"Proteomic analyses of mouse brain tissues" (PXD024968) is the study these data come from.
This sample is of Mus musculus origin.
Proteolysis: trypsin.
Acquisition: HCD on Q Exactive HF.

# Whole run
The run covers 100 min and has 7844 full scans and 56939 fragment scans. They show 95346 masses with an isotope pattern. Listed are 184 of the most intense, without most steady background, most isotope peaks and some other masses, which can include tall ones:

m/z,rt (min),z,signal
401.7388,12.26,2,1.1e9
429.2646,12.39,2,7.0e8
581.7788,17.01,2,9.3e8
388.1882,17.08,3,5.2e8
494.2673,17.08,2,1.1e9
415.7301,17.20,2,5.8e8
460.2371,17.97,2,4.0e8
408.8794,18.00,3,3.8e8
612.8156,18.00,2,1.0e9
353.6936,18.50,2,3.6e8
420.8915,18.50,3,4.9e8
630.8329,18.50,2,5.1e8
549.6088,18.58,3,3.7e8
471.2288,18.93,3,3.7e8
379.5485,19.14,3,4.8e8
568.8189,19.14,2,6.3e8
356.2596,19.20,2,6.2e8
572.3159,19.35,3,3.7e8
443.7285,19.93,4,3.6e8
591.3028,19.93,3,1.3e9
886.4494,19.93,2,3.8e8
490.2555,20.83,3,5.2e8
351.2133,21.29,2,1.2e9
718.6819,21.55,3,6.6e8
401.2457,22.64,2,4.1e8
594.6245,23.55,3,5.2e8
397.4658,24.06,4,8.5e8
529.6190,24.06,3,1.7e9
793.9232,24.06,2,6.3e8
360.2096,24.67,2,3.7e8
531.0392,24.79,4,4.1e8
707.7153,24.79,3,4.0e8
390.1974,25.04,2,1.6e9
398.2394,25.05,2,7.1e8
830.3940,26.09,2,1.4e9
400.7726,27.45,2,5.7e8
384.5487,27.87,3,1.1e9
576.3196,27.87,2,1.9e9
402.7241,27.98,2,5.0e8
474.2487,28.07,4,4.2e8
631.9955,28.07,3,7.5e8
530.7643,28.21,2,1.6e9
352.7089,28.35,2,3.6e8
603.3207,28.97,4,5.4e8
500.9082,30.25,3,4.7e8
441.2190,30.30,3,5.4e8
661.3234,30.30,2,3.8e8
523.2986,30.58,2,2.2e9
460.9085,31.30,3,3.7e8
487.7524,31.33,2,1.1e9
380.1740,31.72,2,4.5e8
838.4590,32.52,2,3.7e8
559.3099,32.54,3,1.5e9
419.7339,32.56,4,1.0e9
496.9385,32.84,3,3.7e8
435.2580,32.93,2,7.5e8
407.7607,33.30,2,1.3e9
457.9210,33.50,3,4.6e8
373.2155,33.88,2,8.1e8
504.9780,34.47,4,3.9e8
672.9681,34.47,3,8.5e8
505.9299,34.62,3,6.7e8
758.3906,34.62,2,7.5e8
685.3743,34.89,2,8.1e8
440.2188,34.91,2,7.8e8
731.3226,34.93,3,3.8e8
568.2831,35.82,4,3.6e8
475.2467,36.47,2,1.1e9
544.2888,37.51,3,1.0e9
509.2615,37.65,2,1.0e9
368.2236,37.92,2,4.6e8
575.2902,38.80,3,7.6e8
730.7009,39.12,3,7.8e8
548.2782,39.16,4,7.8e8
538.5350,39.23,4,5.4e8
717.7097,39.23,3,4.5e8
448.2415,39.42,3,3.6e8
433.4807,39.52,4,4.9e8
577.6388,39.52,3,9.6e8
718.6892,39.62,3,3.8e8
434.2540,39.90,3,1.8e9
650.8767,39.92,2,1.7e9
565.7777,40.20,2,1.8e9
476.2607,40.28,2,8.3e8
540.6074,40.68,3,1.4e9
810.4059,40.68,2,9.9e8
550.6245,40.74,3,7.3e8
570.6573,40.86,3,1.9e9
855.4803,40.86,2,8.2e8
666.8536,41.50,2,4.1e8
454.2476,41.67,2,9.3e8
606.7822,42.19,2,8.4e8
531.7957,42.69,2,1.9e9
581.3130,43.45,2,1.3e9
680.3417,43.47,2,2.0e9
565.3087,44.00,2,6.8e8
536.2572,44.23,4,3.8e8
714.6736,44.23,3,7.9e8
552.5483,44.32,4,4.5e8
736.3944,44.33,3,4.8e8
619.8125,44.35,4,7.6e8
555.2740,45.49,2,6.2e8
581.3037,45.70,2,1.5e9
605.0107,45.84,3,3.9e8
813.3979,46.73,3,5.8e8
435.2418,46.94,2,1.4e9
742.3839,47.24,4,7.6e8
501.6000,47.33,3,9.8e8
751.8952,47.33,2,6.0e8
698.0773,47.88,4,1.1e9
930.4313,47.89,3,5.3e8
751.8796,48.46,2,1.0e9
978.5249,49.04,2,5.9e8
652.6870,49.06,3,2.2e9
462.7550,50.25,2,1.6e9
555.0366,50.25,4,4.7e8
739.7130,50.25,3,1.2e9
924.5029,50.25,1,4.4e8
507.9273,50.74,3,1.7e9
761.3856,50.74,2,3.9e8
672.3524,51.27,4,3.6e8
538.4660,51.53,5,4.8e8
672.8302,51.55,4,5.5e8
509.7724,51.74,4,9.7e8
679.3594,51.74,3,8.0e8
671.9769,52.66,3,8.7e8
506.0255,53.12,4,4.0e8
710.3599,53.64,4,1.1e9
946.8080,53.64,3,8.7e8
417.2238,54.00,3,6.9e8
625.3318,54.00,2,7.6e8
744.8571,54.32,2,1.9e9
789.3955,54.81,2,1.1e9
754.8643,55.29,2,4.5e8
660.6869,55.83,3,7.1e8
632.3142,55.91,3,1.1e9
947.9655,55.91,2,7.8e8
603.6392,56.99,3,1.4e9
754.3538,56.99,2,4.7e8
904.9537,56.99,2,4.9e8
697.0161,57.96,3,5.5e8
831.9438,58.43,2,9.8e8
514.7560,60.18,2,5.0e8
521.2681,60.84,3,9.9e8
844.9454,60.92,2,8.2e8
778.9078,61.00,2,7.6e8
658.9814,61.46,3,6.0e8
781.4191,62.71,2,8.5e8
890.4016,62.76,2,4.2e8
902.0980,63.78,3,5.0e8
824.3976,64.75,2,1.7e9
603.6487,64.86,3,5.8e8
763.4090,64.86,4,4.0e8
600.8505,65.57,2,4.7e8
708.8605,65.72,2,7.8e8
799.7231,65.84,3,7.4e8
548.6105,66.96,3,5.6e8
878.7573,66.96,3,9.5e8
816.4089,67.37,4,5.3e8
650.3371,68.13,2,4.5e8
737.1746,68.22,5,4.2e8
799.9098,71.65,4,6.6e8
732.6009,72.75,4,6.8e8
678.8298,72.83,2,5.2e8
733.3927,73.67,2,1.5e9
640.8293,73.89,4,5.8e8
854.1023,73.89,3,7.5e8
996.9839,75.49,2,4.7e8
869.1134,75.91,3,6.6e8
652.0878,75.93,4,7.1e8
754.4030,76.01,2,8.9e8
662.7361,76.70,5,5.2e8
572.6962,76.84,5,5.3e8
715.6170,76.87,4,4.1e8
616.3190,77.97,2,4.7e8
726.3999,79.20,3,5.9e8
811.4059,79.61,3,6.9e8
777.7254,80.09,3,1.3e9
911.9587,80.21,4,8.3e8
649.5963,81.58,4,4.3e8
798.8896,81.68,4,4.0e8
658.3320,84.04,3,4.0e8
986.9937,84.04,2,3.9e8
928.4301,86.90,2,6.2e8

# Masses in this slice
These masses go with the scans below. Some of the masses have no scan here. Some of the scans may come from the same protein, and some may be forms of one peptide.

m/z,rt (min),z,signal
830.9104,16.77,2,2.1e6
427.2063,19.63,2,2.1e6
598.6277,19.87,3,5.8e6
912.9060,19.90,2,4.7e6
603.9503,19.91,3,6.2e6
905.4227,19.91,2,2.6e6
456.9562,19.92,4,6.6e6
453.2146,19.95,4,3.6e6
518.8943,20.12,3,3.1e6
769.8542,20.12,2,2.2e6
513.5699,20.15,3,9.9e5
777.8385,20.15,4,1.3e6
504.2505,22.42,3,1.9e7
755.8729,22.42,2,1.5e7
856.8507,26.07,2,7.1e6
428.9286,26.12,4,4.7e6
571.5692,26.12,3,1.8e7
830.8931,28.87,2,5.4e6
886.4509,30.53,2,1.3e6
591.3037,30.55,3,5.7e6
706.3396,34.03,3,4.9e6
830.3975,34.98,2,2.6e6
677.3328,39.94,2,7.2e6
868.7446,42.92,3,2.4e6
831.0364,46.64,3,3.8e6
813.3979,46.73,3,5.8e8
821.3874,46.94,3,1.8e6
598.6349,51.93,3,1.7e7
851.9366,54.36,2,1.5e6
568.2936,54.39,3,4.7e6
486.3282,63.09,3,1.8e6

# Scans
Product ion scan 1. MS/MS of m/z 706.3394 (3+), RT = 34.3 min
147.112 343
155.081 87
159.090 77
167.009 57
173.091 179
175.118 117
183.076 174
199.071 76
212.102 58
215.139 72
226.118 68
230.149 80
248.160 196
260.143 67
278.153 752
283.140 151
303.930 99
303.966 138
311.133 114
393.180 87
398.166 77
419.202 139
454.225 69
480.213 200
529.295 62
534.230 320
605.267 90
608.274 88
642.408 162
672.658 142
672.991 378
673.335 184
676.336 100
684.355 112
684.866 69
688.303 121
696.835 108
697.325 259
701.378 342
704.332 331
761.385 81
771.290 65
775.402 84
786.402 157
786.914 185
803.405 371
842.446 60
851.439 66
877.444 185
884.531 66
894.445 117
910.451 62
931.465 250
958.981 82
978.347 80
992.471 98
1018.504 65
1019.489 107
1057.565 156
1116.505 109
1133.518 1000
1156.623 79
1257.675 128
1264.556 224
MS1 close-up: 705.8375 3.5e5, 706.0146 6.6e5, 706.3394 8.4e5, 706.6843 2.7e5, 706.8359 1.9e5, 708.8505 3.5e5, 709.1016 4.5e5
Best hit: EAGASEWQ[Deamidated]TVNNKPIQDTK
Posterior probability: 0.60
Close rivals: EAGASEWQTVNNKPIQDTK isolated at M+1 (prob. 0.35)
Either deamidation, or the instrument picked a heavier isotope.
From: Myomesin-3 (Myom3, A2ABU4)
Peak identities for the first candidate: y1 at 147.112; y6 at 701.378; y2 at 248.160; y13^2 at 786.914; a2 at 173.091; b2-H2O at 183.076; y9 at 1057.565; y11 at 1257.675; b4-H2O at 311.133; y6-NH3 at 684.355; y17^2 at 958.981; y2-H2O at 230.149; y10 at 1156.623; imm. W at 159.090; b5-H2O at 398.166; y12-H2O^2 at 684.866; y14^2 at 851.439; y9^2 at 529.295

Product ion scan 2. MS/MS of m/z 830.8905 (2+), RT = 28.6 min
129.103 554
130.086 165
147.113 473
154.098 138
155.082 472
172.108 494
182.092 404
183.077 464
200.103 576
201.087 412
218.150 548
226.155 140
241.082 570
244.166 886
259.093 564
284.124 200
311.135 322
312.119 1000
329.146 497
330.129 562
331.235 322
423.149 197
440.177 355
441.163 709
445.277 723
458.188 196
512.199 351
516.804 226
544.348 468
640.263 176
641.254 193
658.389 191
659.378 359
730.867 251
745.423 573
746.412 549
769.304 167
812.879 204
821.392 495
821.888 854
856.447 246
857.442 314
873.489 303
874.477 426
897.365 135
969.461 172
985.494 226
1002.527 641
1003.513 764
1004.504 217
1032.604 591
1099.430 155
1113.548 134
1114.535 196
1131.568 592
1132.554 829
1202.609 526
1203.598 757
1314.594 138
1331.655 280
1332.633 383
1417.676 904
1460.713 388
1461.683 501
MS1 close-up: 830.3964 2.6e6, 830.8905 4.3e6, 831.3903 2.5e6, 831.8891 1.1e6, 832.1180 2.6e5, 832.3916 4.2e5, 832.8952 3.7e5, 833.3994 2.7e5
Best hit: QAEEAEEQSNVNLAK isolated at M+1
Posterior probability: 0.50
Close rivals: QAEEAEEQSN[Deamidated]VNLAK (prob. 0.35)
Either deamidation, or the instrument picked a heavier isotope.
From: Myosin-4 (Myh4, Q5SX39) (or a close relative)
Peak identities for the first candidate: b3-NH3 at 312.119; prec-NH3^2 at 821.888; y4 at 445.277; b4-NH3 at 441.163; y9 at 1002.527; y10 at 1131.568; b2 at 200.103; y7 at 745.423; internal EE-H2O at 241.082; internal EE at 259.093; internal AEE at 330.129; y1-H2O at 129.103; y2 at 218.150; y11 at 1202.609; b3 at 329.146; prec-H2O^2 at 821.392; a2 at 172.108; y1 at 147.113; y5 at 544.348; b2-NH3 at 183.077; internal AE at 201.087; b2-H2O at 182.092; b4-H2O at 440.177; b5-NH3 at 512.199; b3-H2O at 311.135; y3 at 331.235; y8 at 873.489; y12 at 1331.655; y8-NH3 at 856.447; y9-NH3 at 985.494; b4 at 458.188; y10-NH3 at 1114.535; y6 at 658.389; b6-H2O at 640.263; b7-H2O at 769.304; y1-NH3 at 130.086; b10-NH3 at 1099.430; b8-H2O at 897.365; y10-H2O at 1113.548

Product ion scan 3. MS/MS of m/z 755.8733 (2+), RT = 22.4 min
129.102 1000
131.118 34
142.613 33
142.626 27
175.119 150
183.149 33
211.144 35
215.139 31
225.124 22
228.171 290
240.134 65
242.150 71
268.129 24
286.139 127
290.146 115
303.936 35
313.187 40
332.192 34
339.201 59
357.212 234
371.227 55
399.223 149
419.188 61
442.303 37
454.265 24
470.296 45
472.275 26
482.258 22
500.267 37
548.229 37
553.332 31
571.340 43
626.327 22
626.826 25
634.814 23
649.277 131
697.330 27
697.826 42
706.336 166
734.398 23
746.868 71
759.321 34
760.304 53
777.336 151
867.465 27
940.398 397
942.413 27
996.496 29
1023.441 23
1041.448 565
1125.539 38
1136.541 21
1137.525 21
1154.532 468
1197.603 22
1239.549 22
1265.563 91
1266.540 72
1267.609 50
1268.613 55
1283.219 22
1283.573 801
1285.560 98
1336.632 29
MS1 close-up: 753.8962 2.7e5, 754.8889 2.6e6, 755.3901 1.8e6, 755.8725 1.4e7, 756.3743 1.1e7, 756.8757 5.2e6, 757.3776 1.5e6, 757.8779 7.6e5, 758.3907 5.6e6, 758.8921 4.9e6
Best hit: VKELTYQTEEDR
Posterior probability: 0.99
Close rivals: none
From: Myosin-4 (Myh4, Q5SX39) (or a close relative)
Peak identities: y10 at 1283.573; y8 at 1041.448; y9 at 1154.532; y7 at 940.398; b2 at 228.171; b3 at 357.212; y11^2 at 706.336; y6 at 777.336; y1 at 175.119; y5 at 649.277; y2 at 290.146; y10-H2O at 1265.563; y10-NH3 at 1266.540; prec-H2O^2 at 746.868; y3 at 419.188; b3-H2O at 339.201; internal KEL at 371.227; y6-NH3 at 760.304; b4 at 470.296; b5 at 571.340; y11-NH3^2 at 697.826; a4 at 442.303; y4 at 548.229; b2-NH3 at 211.144; y6-H2O at 759.321; b5-H2O at 553.332; internal LT at 215.139; b11 at 1336.632; y11-H2O^2 at 697.330; internal KELT at 472.275; b6 at 734.398; y8-H2O at 1023.441; b8^2 at 482.258

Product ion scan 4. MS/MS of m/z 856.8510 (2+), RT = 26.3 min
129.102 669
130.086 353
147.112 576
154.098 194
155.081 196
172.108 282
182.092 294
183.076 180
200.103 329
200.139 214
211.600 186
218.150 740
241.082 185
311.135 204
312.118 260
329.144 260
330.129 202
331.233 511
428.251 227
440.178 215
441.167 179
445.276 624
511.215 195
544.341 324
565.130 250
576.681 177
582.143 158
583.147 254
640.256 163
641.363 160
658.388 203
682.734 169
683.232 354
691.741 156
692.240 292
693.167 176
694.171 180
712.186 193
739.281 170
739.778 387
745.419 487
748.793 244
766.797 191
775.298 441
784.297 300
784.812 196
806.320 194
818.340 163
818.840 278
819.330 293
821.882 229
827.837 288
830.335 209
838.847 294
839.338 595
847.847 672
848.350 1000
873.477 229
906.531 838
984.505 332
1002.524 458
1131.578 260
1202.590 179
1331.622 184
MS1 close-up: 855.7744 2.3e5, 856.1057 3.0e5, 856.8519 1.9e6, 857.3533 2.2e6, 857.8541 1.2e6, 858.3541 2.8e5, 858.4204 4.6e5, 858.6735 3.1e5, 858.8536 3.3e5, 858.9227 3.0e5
Best hit: QAEEAEEQSNVNLAK plus an iron(III) ion in place of three protons (+52.911 Da), site not determined
Posterior probability: 0.80
Close rivals: QAEEAEEQSNVNLAK + an iron(III) ion in place of three protons (+52.911 Da) (site open) (prob. 0.10)
These differ by one swap of neighbours.
From: Myosin-4 (Myh4, Q5SX39) (or a close relative)
Peak identities for the first candidate: prec-H2O^2+i at 848.350; y2 at 218.150; prec-H2O^2 at 847.847; y1-H2O at 129.102; y4 at 445.276; y1 at 147.112; y3 at 331.233; y7 at 745.419; y9 at 1002.524; y1-NH3 at 130.086; y9-H2O at 984.505; b2 at 200.103; y5 at 544.341; b2-H2O at 182.092; a2 at 172.108; internal EAE-H2O at 312.118; y13-NH3^2 at 748.793; y8 at 873.477; y4-NH3 at 428.251; y2-H2O at 200.139; y6 at 658.388; internal EAE at 330.129; b2-NH3 at 183.076; y11 at 1202.590; b6-H2O at 693.167; y6-NH3 at 641.363

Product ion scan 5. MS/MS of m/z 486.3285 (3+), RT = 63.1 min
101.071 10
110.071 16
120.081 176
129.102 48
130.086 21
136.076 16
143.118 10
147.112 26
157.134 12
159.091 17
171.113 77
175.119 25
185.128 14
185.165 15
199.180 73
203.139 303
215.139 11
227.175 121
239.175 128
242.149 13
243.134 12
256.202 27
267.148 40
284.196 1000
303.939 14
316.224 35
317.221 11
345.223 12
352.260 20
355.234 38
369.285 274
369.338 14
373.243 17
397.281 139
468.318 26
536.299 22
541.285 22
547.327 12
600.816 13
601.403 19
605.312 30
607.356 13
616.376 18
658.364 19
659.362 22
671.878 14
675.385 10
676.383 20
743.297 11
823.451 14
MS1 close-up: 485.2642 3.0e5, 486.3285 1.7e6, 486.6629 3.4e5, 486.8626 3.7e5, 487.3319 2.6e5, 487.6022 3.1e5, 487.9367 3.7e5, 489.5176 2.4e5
Best hit: no reliable match

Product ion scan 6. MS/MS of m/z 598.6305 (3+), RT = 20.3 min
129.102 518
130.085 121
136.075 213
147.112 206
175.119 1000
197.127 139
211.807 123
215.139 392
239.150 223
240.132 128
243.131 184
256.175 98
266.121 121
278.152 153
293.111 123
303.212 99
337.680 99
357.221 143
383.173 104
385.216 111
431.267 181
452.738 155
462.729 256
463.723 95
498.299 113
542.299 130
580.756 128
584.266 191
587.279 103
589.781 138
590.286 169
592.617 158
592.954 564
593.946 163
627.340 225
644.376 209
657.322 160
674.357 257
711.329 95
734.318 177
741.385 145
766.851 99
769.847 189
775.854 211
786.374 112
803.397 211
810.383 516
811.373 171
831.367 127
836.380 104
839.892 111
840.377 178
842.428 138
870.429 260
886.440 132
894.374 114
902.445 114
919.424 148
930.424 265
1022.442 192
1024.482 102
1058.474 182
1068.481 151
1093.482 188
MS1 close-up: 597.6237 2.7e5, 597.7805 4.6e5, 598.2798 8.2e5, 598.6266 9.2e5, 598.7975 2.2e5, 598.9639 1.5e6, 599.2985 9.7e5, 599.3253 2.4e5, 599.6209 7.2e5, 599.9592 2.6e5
Best hit: VRELENEVENEQKR, carrying a sodium ion in place of a proton (+21.982 Da) at an undetermined site
Posterior probability: 0.90
Close rivals: none
From: Myosin-4 (Myh4, Q5SX39)
Peak identities: y1 at 175.119; prec-NH3^3 at 592.954; b13^2 at 810.383; internal EL-CO at 215.139; b7 at 870.429; y5 at 674.357; y7^2 at 462.729; b5 at 627.340; b2-NH3 at 239.150; y9^2 at 584.266; y12^2 at 769.847; internal EL at 243.131; y3 at 431.267; y5-NH3 at 657.322; prec-H2O^3 at 592.617; b6 at 741.385; a3 at 357.221; a7 at 842.428; y4-H2O at 542.299; b4 at 498.299; b3 at 385.216; y5^2 at 337.680; y2 at 303.212; b2 at 256.175

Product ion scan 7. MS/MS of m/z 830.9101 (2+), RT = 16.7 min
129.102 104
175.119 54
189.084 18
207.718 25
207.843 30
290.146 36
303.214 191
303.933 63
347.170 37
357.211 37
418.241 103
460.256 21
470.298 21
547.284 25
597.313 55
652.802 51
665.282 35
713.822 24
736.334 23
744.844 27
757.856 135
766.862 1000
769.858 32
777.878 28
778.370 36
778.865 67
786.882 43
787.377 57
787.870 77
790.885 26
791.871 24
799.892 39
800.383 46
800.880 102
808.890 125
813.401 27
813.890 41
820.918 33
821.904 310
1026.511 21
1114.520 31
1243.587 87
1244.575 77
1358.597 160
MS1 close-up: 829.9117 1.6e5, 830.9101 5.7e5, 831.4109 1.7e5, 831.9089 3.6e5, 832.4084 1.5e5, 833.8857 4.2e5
Best hit: VKELTYQTEEDRK with a sodium ion in place of a proton (+21.982 Da) (unlocalised)
Posterior probability: 0.85
Close rivals: none
From: Myosin-4 (Myh4, Q5SX39) (or a close relative)
Peak identities: prec-H2O^2 at 821.904; y2 at 303.214; b11 at 1358.597; b12^2 at 757.856; y1-H2O at 129.102; y3 at 418.241; b10 at 1243.587; y10^2 at 652.802; b3 at 357.211; b9 at 1114.520; y4 at 547.284; b4 at 470.298

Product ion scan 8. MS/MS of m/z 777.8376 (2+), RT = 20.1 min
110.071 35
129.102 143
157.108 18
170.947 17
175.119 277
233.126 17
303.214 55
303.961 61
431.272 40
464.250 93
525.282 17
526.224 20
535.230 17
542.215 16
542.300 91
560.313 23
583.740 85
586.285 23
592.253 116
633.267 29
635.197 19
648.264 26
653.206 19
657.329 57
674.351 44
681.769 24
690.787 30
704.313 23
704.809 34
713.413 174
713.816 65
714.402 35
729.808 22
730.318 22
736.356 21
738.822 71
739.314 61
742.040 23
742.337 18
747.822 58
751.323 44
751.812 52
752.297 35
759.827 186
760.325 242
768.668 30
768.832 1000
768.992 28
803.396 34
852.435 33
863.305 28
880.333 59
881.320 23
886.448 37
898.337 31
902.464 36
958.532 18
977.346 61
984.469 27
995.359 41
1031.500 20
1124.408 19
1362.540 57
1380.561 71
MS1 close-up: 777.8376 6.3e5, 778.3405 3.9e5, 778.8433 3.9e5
Compared with scan 6, the neutral mass is about 239.21 Da lighter. Recurring here: scan 6's y1, y2, y3 and y5. Moved by the same mass, divided by the ion's charge: that scan's b13^2 to 690.787 (b11^2 here).
Best hit: ELENEVENEQKR and a calcium ion in place of two protons (+37.947 Da), position not fixed by the fragments
Posterior probability: 0.90
Close rivals: none
From: Myosin-4 (Myh4, Q5SX39)
Peak identities: prec-H2O^2 at 768.832; y1 at 175.119; y4-H2O at 542.300; b11 at 1380.561; b8-H2O at 977.346; y5-NH3 at 657.329; b11-H2O at 1362.540; y2 at 303.214; y5 at 674.351; b8 at 995.359; y3 at 431.272; y7 at 902.464; y6 at 803.396; b11^2 at 690.787; b7-H2O at 863.305; b11-H2O^2 at 681.769; b7 at 881.320; y4 at 560.313; y8 at 1031.500; b5-H2O at 635.197; b9 at 1124.408; b5 at 653.206; y1-H2O at 157.108

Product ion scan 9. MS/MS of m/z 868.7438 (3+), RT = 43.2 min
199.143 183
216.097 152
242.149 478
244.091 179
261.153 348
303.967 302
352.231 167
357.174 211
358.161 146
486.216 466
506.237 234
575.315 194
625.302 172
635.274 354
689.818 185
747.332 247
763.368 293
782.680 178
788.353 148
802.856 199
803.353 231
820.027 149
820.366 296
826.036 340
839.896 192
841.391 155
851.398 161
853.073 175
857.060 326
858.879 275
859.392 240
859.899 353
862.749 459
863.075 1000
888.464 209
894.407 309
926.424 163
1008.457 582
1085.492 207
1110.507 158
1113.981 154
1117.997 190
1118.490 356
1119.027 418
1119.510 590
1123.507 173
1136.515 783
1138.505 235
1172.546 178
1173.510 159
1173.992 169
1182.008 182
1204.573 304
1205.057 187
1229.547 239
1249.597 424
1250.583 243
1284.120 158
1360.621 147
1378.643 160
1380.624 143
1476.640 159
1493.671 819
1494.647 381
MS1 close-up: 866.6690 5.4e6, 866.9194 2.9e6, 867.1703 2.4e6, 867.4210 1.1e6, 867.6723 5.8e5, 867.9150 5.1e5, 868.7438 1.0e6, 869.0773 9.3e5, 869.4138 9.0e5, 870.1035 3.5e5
Best hit: KIQHELEEAEERADIAESQVNK with a calcium ion in place of two protons (+37.947 Da) (unlocalised)
Posterior probability: 0.15
Close rivals: KLQHELEEAEERADIAESQVNK, carrying a calcium ion in place of two protons (+37.947 Da) at an undetermined site (prob. 0.15)
I/L variants: identical fragment masses.
From: Myosin-4 (Myh4, Q5SX39) (or a close relative), if the peptide is right
Peak identities for the first candidate: prec-NH3^3 at 863.075; prec-H2O^3 at 862.749; y19^2+i at 1118.490; y2 at 261.153; b14^2 at 858.879; b21^2 at 1229.547; y8 at 888.464; y5 at 575.315; y19^2 at 1117.997; y20^2 at 1182.008; b20^2 at 1172.546; b3-H2O at 352.231; y20-NH3^2 at 1173.510; b19-H2O^2 at 1113.981; y20^3 at 788.353

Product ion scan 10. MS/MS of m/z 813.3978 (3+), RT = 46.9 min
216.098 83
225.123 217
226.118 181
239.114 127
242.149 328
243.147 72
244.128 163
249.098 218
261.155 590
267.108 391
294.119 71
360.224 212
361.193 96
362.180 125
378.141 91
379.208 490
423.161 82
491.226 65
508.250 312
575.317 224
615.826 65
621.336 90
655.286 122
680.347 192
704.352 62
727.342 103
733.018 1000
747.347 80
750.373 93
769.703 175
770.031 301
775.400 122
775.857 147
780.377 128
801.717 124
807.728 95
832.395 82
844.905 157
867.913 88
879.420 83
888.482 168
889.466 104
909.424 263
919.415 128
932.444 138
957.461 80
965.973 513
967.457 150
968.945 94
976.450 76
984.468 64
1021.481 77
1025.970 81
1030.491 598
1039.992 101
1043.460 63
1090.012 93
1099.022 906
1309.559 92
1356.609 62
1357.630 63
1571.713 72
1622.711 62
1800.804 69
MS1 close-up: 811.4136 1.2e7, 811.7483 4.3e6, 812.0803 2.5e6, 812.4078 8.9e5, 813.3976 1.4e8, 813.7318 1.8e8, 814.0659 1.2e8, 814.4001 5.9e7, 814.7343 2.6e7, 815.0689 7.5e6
Best hit: IQHELEEAEERADIAESQVNK
Posterior probability: 0.50
Close rivals: LQHELEEAEERADIAESQVNK (prob. 0.50)
I/L variants: identical fragment masses.
From: Myosin-4 (Myh4, Q5SX39) (or a close relative)
Peak identities for the first candidate: y19^3 at 733.018; y19^2 at 1099.022; y18^2 at 1030.491; y2 at 261.155; y17^2 at 965.973; b3 at 379.208; internal HE at 267.108; b2 at 242.149; b4 at 508.250; y16^2 at 909.424; y5 at 575.317; internal HE-H2O at 249.098; b2-NH3 at 225.123; y3 at 360.224; y12^2 at 680.347; y8 at 888.482; y2-NH3 at 244.128; y15^2 at 844.905; b13^2 at 775.857; b16^2 at 932.444; y14^2 at 780.377; internal HE-CO at 239.114; b3-NH3 at 362.180; y7 at 775.400; b18^2 at 1039.992; b3-H2O at 361.193; prec-NH3^3 at 807.728; y19-H2O^2 at 1090.012; b6 at 750.373; b5 at 621.336; b15^2 at 867.913; internal SQ at 216.098; b7 at 879.420; b14^2 at 832.395; y17-NH3^2 at 957.461; y18-H2O^2 at 1021.481; y2-H2O at 243.147; y16-NH3 at 1800.804; y11^2 at 615.826; b4-NH3 at 491.226; y6 at 704.352

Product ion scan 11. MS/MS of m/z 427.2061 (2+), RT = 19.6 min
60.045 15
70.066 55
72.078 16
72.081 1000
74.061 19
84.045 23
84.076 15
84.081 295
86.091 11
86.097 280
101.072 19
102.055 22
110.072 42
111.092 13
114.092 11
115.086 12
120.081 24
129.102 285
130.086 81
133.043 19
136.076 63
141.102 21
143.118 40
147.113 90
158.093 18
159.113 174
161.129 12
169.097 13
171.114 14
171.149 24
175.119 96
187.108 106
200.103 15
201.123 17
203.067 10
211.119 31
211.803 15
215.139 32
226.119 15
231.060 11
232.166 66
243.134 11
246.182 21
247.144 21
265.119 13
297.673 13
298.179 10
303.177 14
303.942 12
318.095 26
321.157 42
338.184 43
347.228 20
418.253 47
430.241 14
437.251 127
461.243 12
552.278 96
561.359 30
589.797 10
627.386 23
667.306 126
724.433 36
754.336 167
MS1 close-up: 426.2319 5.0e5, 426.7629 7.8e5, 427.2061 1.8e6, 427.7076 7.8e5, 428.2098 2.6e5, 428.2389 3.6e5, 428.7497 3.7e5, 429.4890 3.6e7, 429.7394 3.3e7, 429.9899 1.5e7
Best hit: VSDDVYR
Posterior probability: 0.99
Close rivals: none
From: Carnitine O-acetyltransferase (Crat, P47934)
Peak identities: imm. V at 72.081; a2 at 159.113; y6 at 754.336; y3 at 437.251; y5 at 667.306; b2 at 187.108; y1 at 175.119; y4 at 552.278; imm. Y at 136.076; y2 at 338.184; y2-NH3 at 321.157; internal SDD at 318.095; y1-NH3 at 158.093; imm. S at 60.045; b2-H2O at 169.097; internal DD at 231.060; internal SD at 203.067

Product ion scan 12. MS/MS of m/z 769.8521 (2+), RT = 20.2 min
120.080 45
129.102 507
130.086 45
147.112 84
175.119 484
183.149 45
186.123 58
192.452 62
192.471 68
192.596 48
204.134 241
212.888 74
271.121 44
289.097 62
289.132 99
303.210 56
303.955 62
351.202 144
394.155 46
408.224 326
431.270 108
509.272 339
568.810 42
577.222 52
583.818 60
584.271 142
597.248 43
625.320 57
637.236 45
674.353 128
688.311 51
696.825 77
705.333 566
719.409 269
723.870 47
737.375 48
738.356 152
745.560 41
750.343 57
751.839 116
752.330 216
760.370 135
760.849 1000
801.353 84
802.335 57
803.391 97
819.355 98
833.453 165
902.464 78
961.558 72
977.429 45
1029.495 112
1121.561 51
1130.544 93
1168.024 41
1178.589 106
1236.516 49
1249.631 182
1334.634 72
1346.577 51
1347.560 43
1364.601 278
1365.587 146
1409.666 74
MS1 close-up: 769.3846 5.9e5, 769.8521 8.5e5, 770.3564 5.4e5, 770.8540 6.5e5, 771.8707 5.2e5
Relative to scan 6, the neutral mass is about 255.18 Da lighter. The peaks in common include scan 6's y1, y2, y3 and y5.
Best hit: ELENEVENEQKR with a sodium ion in place of a proton (+21.982 Da) (unlocalised)
Posterior probability: 0.90
Close rivals: none
From: Myosin-4 (Myh4, Q5SX39)
Peak identities: prec-H2O^2 at 760.849; y11^2 at 705.333; y1 at 175.119; b11 at 1364.601; y5 at 674.353; y3 at 431.270; y6 at 803.391; y7 at 902.464; y11-NH3^2 at 696.825; y11 at 1409.666; y2 at 303.210; b11-H2O at 1346.577; b10 at 1236.516; b3 at 394.155; b5 at 637.236; b11-NH3 at 1347.560

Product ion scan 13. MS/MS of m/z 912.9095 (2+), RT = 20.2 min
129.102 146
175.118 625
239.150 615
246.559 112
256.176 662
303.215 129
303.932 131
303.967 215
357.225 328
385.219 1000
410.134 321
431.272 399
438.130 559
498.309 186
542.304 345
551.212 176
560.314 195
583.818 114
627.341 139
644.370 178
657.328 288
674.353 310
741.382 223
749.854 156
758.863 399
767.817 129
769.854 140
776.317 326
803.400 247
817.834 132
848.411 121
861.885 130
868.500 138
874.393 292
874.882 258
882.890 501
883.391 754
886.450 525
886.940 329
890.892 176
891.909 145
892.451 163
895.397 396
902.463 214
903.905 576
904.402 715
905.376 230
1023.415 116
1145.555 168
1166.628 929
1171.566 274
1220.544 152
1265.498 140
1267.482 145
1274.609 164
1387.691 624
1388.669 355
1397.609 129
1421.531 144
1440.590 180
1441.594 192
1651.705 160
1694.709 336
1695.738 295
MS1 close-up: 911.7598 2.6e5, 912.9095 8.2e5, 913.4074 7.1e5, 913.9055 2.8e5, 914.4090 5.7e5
Relative to scan 6, this peptide measures about 30.93 Da heavier. The peaks in common include scan 6's b2, y1, y2, y3 and y5.
Best hit: VRELENEVENEQKR and an iron(III) ion in place of three protons (+52.911 Da), position not fixed by the fragments
Posterior probability: 0.90
Close rivals: none
From: Myosin-4 (Myh4, Q5SX39)
Peak identities: prec-NH3^2 at 904.402; b2 at 256.176; y1 at 175.118; y11 at 1387.691; b2-NH3 at 239.150; prec-H2O^2 at 903.905; b3 at 438.130; y3 at 431.272; y4-H2O at 542.304; y12-H2O^2 at 776.317; a3 at 410.134; y5 at 674.353; y5-NH3 at 657.328; y6 at 803.400; y7 at 902.463; y4 at 560.314; b4 at 551.212; y9 at 1145.555; y10 at 1274.609; b10 at 1265.498; y2 at 303.215

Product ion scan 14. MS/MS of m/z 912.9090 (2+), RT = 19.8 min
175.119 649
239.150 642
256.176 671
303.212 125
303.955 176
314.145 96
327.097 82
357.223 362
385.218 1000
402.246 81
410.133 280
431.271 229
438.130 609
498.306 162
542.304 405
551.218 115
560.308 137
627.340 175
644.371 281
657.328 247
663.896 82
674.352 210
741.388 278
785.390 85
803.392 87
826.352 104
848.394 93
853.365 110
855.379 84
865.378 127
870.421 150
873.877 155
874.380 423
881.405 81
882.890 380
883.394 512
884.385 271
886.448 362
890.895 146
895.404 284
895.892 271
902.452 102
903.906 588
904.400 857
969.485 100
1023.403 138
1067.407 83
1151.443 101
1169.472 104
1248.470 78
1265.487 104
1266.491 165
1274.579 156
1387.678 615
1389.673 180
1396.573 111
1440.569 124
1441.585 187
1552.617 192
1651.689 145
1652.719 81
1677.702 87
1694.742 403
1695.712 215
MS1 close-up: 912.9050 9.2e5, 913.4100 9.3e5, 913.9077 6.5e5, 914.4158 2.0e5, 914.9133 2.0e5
The same precursor as scan 13 and at about the same time. Recurring here: scan 13's y1, y2, y3, y4, y5, y6, y7 and y11.
Best hit: VRELENEVENEQKR and an iron(III) ion in place of three protons (+52.911 Da), position not fixed by the fragments
Posterior probability: 0.90
Close rivals: none
From: Myosin-4 (Myh4, Q5SX39)
Peak identities: prec-NH3^2 at 904.400; b2 at 256.176; y1 at 175.119; b2-NH3 at 239.150; y11 at 1387.678; b3 at 438.130; prec-H2O^2 at 903.906; y4-H2O at 542.304; a3 at 410.133; y5-NH3 at 657.328; y3 at 431.271; y5 at 674.352; y12-NH3 at 1552.617; y10 at 1274.579; y4 at 560.308; y2 at 303.212; b4 at 551.218; b10 at 1265.487; y7 at 902.452; b9 at 1151.443; y6 at 803.392; y6-H2O at 785.390; b10-NH3 at 1248.470

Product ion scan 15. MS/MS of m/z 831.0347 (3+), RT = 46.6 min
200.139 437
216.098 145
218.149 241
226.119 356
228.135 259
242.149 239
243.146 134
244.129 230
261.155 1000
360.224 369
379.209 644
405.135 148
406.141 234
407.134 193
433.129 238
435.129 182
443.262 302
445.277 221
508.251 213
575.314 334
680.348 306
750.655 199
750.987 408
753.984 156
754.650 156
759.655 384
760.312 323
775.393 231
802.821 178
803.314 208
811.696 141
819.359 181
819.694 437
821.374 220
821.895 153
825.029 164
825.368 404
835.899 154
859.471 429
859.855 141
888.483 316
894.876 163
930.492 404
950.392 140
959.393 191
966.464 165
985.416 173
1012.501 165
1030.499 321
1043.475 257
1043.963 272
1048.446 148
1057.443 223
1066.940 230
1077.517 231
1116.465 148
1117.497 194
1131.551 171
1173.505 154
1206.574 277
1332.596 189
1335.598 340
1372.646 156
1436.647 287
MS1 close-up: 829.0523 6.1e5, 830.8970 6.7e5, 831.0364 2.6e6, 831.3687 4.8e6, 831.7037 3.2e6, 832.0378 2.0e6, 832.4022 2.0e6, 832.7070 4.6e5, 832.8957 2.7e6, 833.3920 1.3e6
Best hit: IQHELEEAEERADIAESQVNK + an iron(III) ion in place of three protons (+52.911 Da) (site open)
Posterior probability: 0.20
Close rivals: LQHELEEAEERADIAESQVNK plus an iron(III) ion in place of three protons (+52.911 Da), site not determined (prob. 0.20)
I/L variants: identical fragment masses.
From: Myosin-4 (Myh4, Q5SX39) (or a close relative), if the peptide is right
Peak identities for the first candidate: y2 at 261.155; b3 at 379.209; y19^3+i at 750.987; prec-H2O^3+i at 825.368; y3 at 360.224; y5 at 575.314; y8 at 888.483; y12^2 at 680.348; b2 at 242.149; y7 at 775.393; y2-NH3 at 244.129; b18-H2O^2 at 1057.443; b4 at 508.251; y19^3 at 750.655; prec-H2O^3 at 825.029; y15-H2O^2 at 835.899; y19-H2O^2 at 1116.465; y2-H2O at 243.146

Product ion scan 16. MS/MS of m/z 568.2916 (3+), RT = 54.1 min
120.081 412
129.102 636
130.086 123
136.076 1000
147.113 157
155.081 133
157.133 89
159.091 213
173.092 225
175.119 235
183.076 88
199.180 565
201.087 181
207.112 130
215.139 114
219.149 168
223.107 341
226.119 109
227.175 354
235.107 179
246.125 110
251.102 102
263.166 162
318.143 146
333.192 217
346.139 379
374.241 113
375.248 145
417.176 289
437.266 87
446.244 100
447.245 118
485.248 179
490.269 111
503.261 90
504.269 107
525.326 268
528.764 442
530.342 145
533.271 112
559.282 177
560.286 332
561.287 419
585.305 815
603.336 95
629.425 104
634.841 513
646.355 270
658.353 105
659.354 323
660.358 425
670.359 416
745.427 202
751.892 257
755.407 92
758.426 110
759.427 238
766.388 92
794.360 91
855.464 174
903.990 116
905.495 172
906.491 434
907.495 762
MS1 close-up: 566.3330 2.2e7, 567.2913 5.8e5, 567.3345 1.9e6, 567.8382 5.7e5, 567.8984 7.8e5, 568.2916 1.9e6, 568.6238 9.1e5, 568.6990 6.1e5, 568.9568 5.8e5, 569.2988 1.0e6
Best hit: EAYAVLSWEEPRPR
Posterior probability: 0.99
Close rivals: none
From: Myomesin-3 (Myom3, A2ABU4)
Peak identities: imm. Y at 136.076; y9^2 at 585.305; y10^2 at 634.841; y8^2 at 528.764; y11^2 at 670.359; b3-H2O at 346.139; b4-H2O at 417.176; y4 at 525.326; y12^2 at 751.892; y1 at 175.119; a2 at 173.092; imm. W at 159.091; b2 at 201.087; y7^2 at 485.248; y4^2 at 263.166; y11^3 at 447.245; y6-NH3 at 766.388; b2-H2O at 183.076

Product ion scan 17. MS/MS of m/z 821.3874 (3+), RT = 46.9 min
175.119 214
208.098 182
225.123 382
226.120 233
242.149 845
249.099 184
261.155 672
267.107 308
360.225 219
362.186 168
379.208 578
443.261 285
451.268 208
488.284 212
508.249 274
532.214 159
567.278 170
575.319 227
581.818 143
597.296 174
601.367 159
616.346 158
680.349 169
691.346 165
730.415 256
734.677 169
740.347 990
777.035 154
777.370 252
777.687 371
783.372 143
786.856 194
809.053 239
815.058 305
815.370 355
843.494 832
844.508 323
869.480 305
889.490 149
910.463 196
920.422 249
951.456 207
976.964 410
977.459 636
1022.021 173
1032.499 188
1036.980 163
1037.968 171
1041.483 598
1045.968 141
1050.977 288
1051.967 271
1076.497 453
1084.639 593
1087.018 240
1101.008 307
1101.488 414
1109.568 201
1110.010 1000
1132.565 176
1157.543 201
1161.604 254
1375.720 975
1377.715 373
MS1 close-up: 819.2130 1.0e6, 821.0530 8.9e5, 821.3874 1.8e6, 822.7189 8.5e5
Best hit: IQHELEEAEERADIAESQVNK and an aluminium ion in place of three protons (+23.958 Da), position not fixed by the fragments
Posterior probability: 0.20
Close rivals: LQHELEEAEERADIAESQVNK plus an aluminium ion in place of three protons (+23.958 Da), site not determined (prob. 0.20)
I/L variants: identical fragment masses.
From: Myosin-4 (Myh4, Q5SX39) (or a close relative), if the peptide is right
Peak identities for the first candidate: b2 at 242.149; y2 at 261.155; b3 at 379.208; b19^2 at 1101.488; b2-NH3 at 225.123; prec-H2O^3 at 815.370; b4 at 508.249; b18^2 at 1051.967; y5 at 575.319; y3 at 360.225; y4 at 488.284; y12^2 at 680.349; b3-NH3 at 362.186

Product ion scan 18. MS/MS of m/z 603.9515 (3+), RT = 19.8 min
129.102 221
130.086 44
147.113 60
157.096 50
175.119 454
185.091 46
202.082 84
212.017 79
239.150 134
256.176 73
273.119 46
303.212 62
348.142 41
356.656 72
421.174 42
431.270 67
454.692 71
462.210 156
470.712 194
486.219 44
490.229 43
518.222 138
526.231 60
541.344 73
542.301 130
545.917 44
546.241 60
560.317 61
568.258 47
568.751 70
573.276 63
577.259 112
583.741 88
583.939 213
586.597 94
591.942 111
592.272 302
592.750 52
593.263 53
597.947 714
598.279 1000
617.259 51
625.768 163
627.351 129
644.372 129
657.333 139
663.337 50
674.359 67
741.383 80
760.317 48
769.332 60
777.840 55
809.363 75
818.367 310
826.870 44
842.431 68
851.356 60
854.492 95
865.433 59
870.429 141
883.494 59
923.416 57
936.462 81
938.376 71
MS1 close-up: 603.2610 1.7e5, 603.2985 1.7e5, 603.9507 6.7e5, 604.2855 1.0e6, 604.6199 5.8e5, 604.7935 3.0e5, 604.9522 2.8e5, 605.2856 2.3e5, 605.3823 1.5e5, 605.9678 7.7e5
Compared with scan 8, this peptide measures about 255.17 Da heavier. The peaks in common include that scan's y1, y2, y3, y4 and y5. Moved by the same mass, divided by the ion's charge: that scan's b11^2 to 818.367 (b13^2 here).
Best hit: VRELENEVENEQKR + a calcium ion in place of two protons (+37.947 Da) (site open)
Posterior probability: 0.90
Close rivals: none
From: Myosin-4 (Myh4, Q5SX39)
Peak identities: prec-NH3^3 at 598.279; prec-H2O^3 at 597.947; y1 at 175.119; b13^2 at 818.367; y7^2 at 470.712; b10^2 at 625.768; b7 at 870.429; y5-NH3 at 657.333; b2-NH3 at 239.150; y4-H2O at 542.301; b5 at 627.351; y9-NH3^2 at 583.741; b6 at 741.383; b13-H2O^2 at 809.363; b2 at 256.176; b9^2 at 568.751; a7 at 842.431; y5 at 674.359; y3 at 431.270; y2 at 303.212; y4 at 560.317; y12-NH3^2 at 769.332; y8-H2O^2 at 526.231; y12^2 at 777.840; b10-NH3^2 at 617.259; internal ELEN at 486.219; y6^2 at 421.174

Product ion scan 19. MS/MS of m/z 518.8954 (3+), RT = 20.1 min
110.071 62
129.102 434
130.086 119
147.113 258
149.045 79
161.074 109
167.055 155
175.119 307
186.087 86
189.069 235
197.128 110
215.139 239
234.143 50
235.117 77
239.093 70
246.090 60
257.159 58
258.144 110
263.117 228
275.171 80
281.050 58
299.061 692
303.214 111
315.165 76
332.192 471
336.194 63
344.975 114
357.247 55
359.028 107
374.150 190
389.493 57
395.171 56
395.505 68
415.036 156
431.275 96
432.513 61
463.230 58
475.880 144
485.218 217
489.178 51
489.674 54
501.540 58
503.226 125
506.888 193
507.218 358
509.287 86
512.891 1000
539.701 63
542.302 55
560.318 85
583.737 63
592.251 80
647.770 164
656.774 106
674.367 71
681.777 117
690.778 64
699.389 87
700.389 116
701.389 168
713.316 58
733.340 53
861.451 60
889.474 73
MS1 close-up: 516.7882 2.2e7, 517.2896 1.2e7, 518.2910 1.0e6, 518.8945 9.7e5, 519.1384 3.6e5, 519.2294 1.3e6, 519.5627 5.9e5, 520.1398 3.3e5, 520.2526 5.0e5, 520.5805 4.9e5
The same neutral mass as scan 8, at another charge and at about the same time. A modification may sit on another residue here, which would move the fragments between the two sites. Shared peaks include that scan's b11^2, y1, y2, y3, y4 and y5.
Best hit: ELENEVENEQKR, carrying a calcium ion in place of two protons (+37.947 Da) at an undetermined site
Posterior probability: 0.90
Close rivals: none
From: Myosin-4 (Myh4, Q5SX39)
Peak identities: prec-H2O^3 at 512.891; y1 at 175.119; a2 at 215.139; y10-H2O^2 at 647.770; y11^3 at 475.880; b11-H2O^2 at 681.777; y2 at 303.214; y10^2 at 656.774; y3 at 431.275; y4 at 560.318; y9^2 at 592.251; y5 at 674.367; y9^3+i at 395.505; b11^2 at 690.778; y9-NH3^2 at 583.737; y11^2 at 713.316; y9^3 at 395.171; y4-H2O at 542.302

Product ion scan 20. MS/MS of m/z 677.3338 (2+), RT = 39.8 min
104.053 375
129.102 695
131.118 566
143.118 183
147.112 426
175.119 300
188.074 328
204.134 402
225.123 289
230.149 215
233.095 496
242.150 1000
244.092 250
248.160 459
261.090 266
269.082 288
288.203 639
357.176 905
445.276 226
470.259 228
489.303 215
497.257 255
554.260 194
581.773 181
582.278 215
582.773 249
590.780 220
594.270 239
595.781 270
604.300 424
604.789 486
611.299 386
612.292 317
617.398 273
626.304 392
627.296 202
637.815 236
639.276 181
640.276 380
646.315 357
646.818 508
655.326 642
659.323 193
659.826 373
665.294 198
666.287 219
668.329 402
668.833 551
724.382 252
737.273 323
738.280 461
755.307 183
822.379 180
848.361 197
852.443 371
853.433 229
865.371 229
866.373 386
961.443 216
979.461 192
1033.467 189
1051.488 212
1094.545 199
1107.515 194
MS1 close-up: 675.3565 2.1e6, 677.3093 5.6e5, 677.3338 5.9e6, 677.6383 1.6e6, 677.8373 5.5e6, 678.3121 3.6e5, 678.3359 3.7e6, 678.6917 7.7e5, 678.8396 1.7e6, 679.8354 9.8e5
Best hit: LQDLVDKLQTK and an iron(III) ion in place of three protons (+52.911 Da), position not fixed by the fragments
Posterior probability: 0.90
Close rivals: none
From: Myosin-4 (Myh4, Q5SX39)
Peak identities: b2 at 242.150; b3 at 357.176; y1-H2O at 129.102; prec-H2O^2+i at 668.833; y2 at 248.160; y1 at 147.112; prec-H2O^2 at 668.329; b6 at 737.273; b2-NH3 at 225.123; y5 at 617.398; b4 at 470.259; y4 at 489.303; y2-H2O at 230.149

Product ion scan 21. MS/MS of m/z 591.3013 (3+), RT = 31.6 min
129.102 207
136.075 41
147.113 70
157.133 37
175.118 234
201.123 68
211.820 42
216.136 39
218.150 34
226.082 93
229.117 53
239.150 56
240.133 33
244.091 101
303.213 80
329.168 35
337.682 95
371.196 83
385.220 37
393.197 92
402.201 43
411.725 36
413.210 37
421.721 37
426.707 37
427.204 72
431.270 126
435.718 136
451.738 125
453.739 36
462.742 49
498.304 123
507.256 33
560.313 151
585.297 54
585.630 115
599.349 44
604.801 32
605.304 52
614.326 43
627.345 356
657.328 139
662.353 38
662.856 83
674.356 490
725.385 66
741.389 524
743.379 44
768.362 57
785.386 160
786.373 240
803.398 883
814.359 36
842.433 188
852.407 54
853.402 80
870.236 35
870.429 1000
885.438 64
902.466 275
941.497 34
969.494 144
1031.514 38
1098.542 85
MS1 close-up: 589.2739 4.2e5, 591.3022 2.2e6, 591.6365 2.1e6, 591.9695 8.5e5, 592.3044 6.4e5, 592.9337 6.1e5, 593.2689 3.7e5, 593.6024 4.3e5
Compared with scan 6, this peptide measures about 21.99 Da lighter. Recurring here: scan 6's b5, b6, b7, y1, y2, y3, y5 and y5^2. Shifted by that mass, divided by the ion's charge: that scan's y7^2 to 451.738.
Best hit: VRELENEVENEQKR
Posterior probability: 0.99
Close rivals: none
From: Myosin-4 (Myh4, Q5SX39)
Peak identities: b7 at 870.429; y6 at 803.398; b6 at 741.389; y5 at 674.356; b5 at 627.345; y7 at 902.466; y6-NH3 at 786.373; y1 at 175.118; a7 at 842.433; y6-H2O at 785.386; y4 at 560.313; b8 at 969.494; y5-NH3 at 657.328; b7^2 at 435.718; y3 at 431.270; y7^2 at 451.738; b4 at 498.304; prec-NH3^3 at 585.630; internal EN at 244.091; y5^2 at 337.682; internal EN-H2O at 226.082; y6-H2O^2 at 393.197; b9 at 1098.542; b6^2 at 371.196; y2 at 303.213; b7-NH3 at 853.402; b7-NH3^2 at 427.204; internal EV-CO at 201.123; y7-NH3 at 885.438; b2-NH3 at 239.150; prec-H2O^3 at 585.297; internal EV at 229.117; a5 at 599.349; y6^2 at 402.201; y3^2 at 216.136; y8 at 1031.514; b7-H2O^2 at 426.707; b3 at 385.220; y5-NH3^2 at 329.168; a8 at 941.497; y8-H2O^2 at 507.256

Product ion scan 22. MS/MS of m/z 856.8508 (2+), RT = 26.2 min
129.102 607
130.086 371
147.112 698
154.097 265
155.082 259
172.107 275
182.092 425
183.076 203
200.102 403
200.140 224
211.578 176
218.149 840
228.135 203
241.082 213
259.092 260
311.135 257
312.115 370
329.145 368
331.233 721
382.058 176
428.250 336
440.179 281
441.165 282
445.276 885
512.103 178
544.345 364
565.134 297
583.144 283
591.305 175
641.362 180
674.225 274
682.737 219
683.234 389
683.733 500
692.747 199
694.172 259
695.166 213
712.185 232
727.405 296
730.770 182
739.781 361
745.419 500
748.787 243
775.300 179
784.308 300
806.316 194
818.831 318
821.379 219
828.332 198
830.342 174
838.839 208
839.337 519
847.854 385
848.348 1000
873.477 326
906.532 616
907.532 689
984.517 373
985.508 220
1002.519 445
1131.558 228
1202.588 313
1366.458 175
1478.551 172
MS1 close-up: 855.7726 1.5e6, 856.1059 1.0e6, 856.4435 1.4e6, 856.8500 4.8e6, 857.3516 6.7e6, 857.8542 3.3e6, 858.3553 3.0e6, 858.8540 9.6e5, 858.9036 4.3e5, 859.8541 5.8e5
Best hit: QAEEAEEQSNVNLAK and an iron(III) ion in place of three protons (+52.911 Da), position not fixed by the fragments
Posterior probability: 0.90
Close rivals: none
From: Myosin-4 (Myh4, Q5SX39) (or a close relative)
Peak identities: y4 at 445.276; y2 at 218.149; y3 at 331.233; y1 at 147.112; y1-H2O at 129.102; y7 at 745.419; y9 at 1002.519; b2-H2O at 182.092; b2 at 200.102; y9-H2O at 984.517; y1-NH3 at 130.086; y5 at 544.345; y4-NH3 at 428.250; y8 at 873.477; y11 at 1202.588; y14-NH3^2 at 784.308; y7-H2O at 727.405; a2 at 172.107; internal EE at 259.092; y13-NH3^2 at 748.787; y10 at 1131.558; y2-H2O at 200.140; internal EE-H2O at 241.082; b2-NH3 at 183.076; internal NL at 228.135; y6-NH3 at 641.362; b3 at 382.058

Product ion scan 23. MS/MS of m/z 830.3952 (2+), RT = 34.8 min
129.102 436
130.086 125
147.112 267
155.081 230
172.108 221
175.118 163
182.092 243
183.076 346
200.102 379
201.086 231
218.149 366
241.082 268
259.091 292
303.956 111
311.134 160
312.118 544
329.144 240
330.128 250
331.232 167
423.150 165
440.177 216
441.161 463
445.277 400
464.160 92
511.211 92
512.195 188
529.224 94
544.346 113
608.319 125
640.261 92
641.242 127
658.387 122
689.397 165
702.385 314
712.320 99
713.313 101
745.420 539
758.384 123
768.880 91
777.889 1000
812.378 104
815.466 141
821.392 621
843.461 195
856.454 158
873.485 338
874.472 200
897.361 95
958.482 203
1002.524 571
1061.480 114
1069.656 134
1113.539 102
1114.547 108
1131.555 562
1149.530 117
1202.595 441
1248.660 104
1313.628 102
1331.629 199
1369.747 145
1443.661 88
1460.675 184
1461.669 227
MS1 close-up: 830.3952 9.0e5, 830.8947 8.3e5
Against scan 22, this peptide measures about 52.91 Da lighter. The peaks in common include that scan's y3, y4, y5, y7, y8, y9, y10 and y11. Moved by the same mass: scan 22's b3 to 329.144.
Best hit: QAEEAEEQSNVNLAK
Posterior probability: 0.99
Close rivals: none
From: Myosin-4 (Myh4, Q5SX39) (or a close relative)
Peak identities: prec-H2O^2 at 821.392; y9 at 1002.524; y10 at 1131.555; b3-NH3 at 312.118; y7 at 745.420; b4-NH3 at 441.161; y11 at 1202.595; y1-H2O at 129.102; y4 at 445.277; b2 at 200.102; y2 at 218.149; b2-NH3 at 183.076; y8 at 873.485; internal EE at 259.091; internal EE-H2O at 241.082; y1 at 147.112; internal AEE at 330.128; b2-H2O at 182.092; b3 at 329.144; internal AE at 201.086; y13+i at 1461.669; a2 at 172.108; b4-H2O at 440.177; y12 at 1331.629; b5-NH3 at 512.195; y13 at 1460.675; y3 at 331.232; b3-H2O at 311.134; y8-NH3 at 856.454; b6-NH3 at 641.242; y1-NH3 at 130.086; y6 at 658.387; y5 at 544.346; y10-NH3 at 1114.547; y12-H2O at 1313.628; y10-H2O at 1113.539; b8-H2O at 897.361; b5 at 529.224; b5-H2O at 511.211; b6-H2O at 640.261; y13-NH3 at 1443.661

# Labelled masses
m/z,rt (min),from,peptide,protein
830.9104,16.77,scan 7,"VKELTYQTEEDRK and a sodium ion in place of a proton (+21.982 Da), position not fixed by the fragments",Myh4 (or a close relative)
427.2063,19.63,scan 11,VSDDVYR,Crat
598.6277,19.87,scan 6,"VRELENEVENEQKR and a sodium ion in place of a proton (+21.982 Da), position not fixed by the fragments",Myh4
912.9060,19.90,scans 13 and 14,VRELENEVENEQKR with an iron(III) ion in place of three protons (+52.911 Da); the site is not settled,Myh4
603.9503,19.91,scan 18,VRELENEVENEQKR with a calcium ion in place of two protons (+37.947 Da); the site is not settled,Myh4
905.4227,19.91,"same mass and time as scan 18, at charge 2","VRELENEVENEQKR, carrying a calcium ion in place of two protons (+37.947 Da) at an undetermined site",Myh4
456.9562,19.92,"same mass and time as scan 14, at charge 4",VRELENEVENEQKR with an iron(III) ion in place of three protons (+52.911 Da) (unlocalised),Myh4
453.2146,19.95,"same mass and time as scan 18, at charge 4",VRELENEVENEQKR with a calcium ion in place of two protons (+37.947 Da) (unlocalised),Myh4
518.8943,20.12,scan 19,ELENEVENEQKR + a calcium ion in place of two protons (+37.947 Da) (site open),Myh4
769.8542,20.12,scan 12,ELENEVENEQKR + a sodium ion in place of a proton (+21.982 Da) (site open),Myh4
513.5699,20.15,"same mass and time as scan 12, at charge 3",ELENEVENEQKR + a sodium ion in place of a proton (+21.982 Da) (site open),Myh4
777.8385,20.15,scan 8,ELENEVENEQKR + a calcium ion in place of two protons (+37.947 Da) (site open),Myh4
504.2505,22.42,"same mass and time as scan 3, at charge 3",VKELTYQTEEDR,Myh4 (or a close relative)
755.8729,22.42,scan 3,VKELTYQTEEDR,Myh4 (or a close relative)
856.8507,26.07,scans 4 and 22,QAEEAEEQSNVNLAK + an iron(III) ion in place of three protons (+52.911 Da) (site open),Myh4 (or a close relative)
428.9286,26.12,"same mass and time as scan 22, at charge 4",QAEEAEEQSNVNLAK + an iron(III) ion in place of three protons (+52.911 Da) (site open),Myh4 (or a close relative)
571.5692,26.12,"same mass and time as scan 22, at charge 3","QAEEAEEQSNVNLAK, carrying an iron(III) ion in place of three protons (+52.911 Da) at an undetermined site",Myh4 (or a close relative)
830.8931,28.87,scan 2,QAEEAEEQSNVNLAK isolated at M+1 (uncertain),Myh4 (or a close relative)
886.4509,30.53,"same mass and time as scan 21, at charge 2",VRELENEVENEQKR,Myh4
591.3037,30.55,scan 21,VRELENEVENEQKR,Myh4
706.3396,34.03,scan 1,EAGASEWQ[Deamidated]TVNNKPIQDTK (uncertain),Myom3
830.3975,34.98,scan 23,QAEEAEEQSNVNLAK,Myh4 (or a close relative)
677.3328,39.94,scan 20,LQDLVDKLQTK with an iron(III) ion in place of three protons (+52.911 Da); the site is not settled,Myh4
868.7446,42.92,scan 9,"KIQHELEEAEERADIAESQVNK and a calcium ion in place of two protons (+37.947 Da), position not fixed by the fragments (only a guess)","Myh4 (or a close relative), if the peptide is right"
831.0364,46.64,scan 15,IQHELEEAEERADIAESQVNK with an iron(III) ion in place of three protons (+52.911 Da); the site is not settled (only a guess),"Myh4 (or a close relative), if the peptide is right"
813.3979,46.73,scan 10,IQHELEEAEERADIAESQVNK (I or L uncertain),Myh4 (or a close relative)
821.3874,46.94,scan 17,"IQHELEEAEERADIAESQVNK plus an aluminium ion in place of three protons (+23.958 Da), site not determined (only a guess)","Myh4 (or a close relative), if the peptide is right"
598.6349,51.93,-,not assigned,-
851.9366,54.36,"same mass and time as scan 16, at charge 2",EAYAVLSWEEPRPR,Myom3
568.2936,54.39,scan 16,EAYAVLSWEEPRPR,Myom3
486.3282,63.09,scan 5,not assigned,-

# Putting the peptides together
- Scans 1 and 16: 2 peptides of Myomesin-3 (Myom3, A2ABU4). These scans cover residues 515-528 and 641-659 of its 1439 residues.
- Scans 2, 3, 4, 6, 7, 8, 10, 12, 13, 14, 18, 19, 20, 21, 22 and 23: 7 peptides of Myosin-4 (Myh4, Q5SX39). These scans cover residues 1823-1836, 1851-1863, 1868-1878, 1885-1899 and 1903-1923 of its 1939 residues. 4 of the peptides could also come from a close relative. Scans 9, 15 and 17 may belong here too.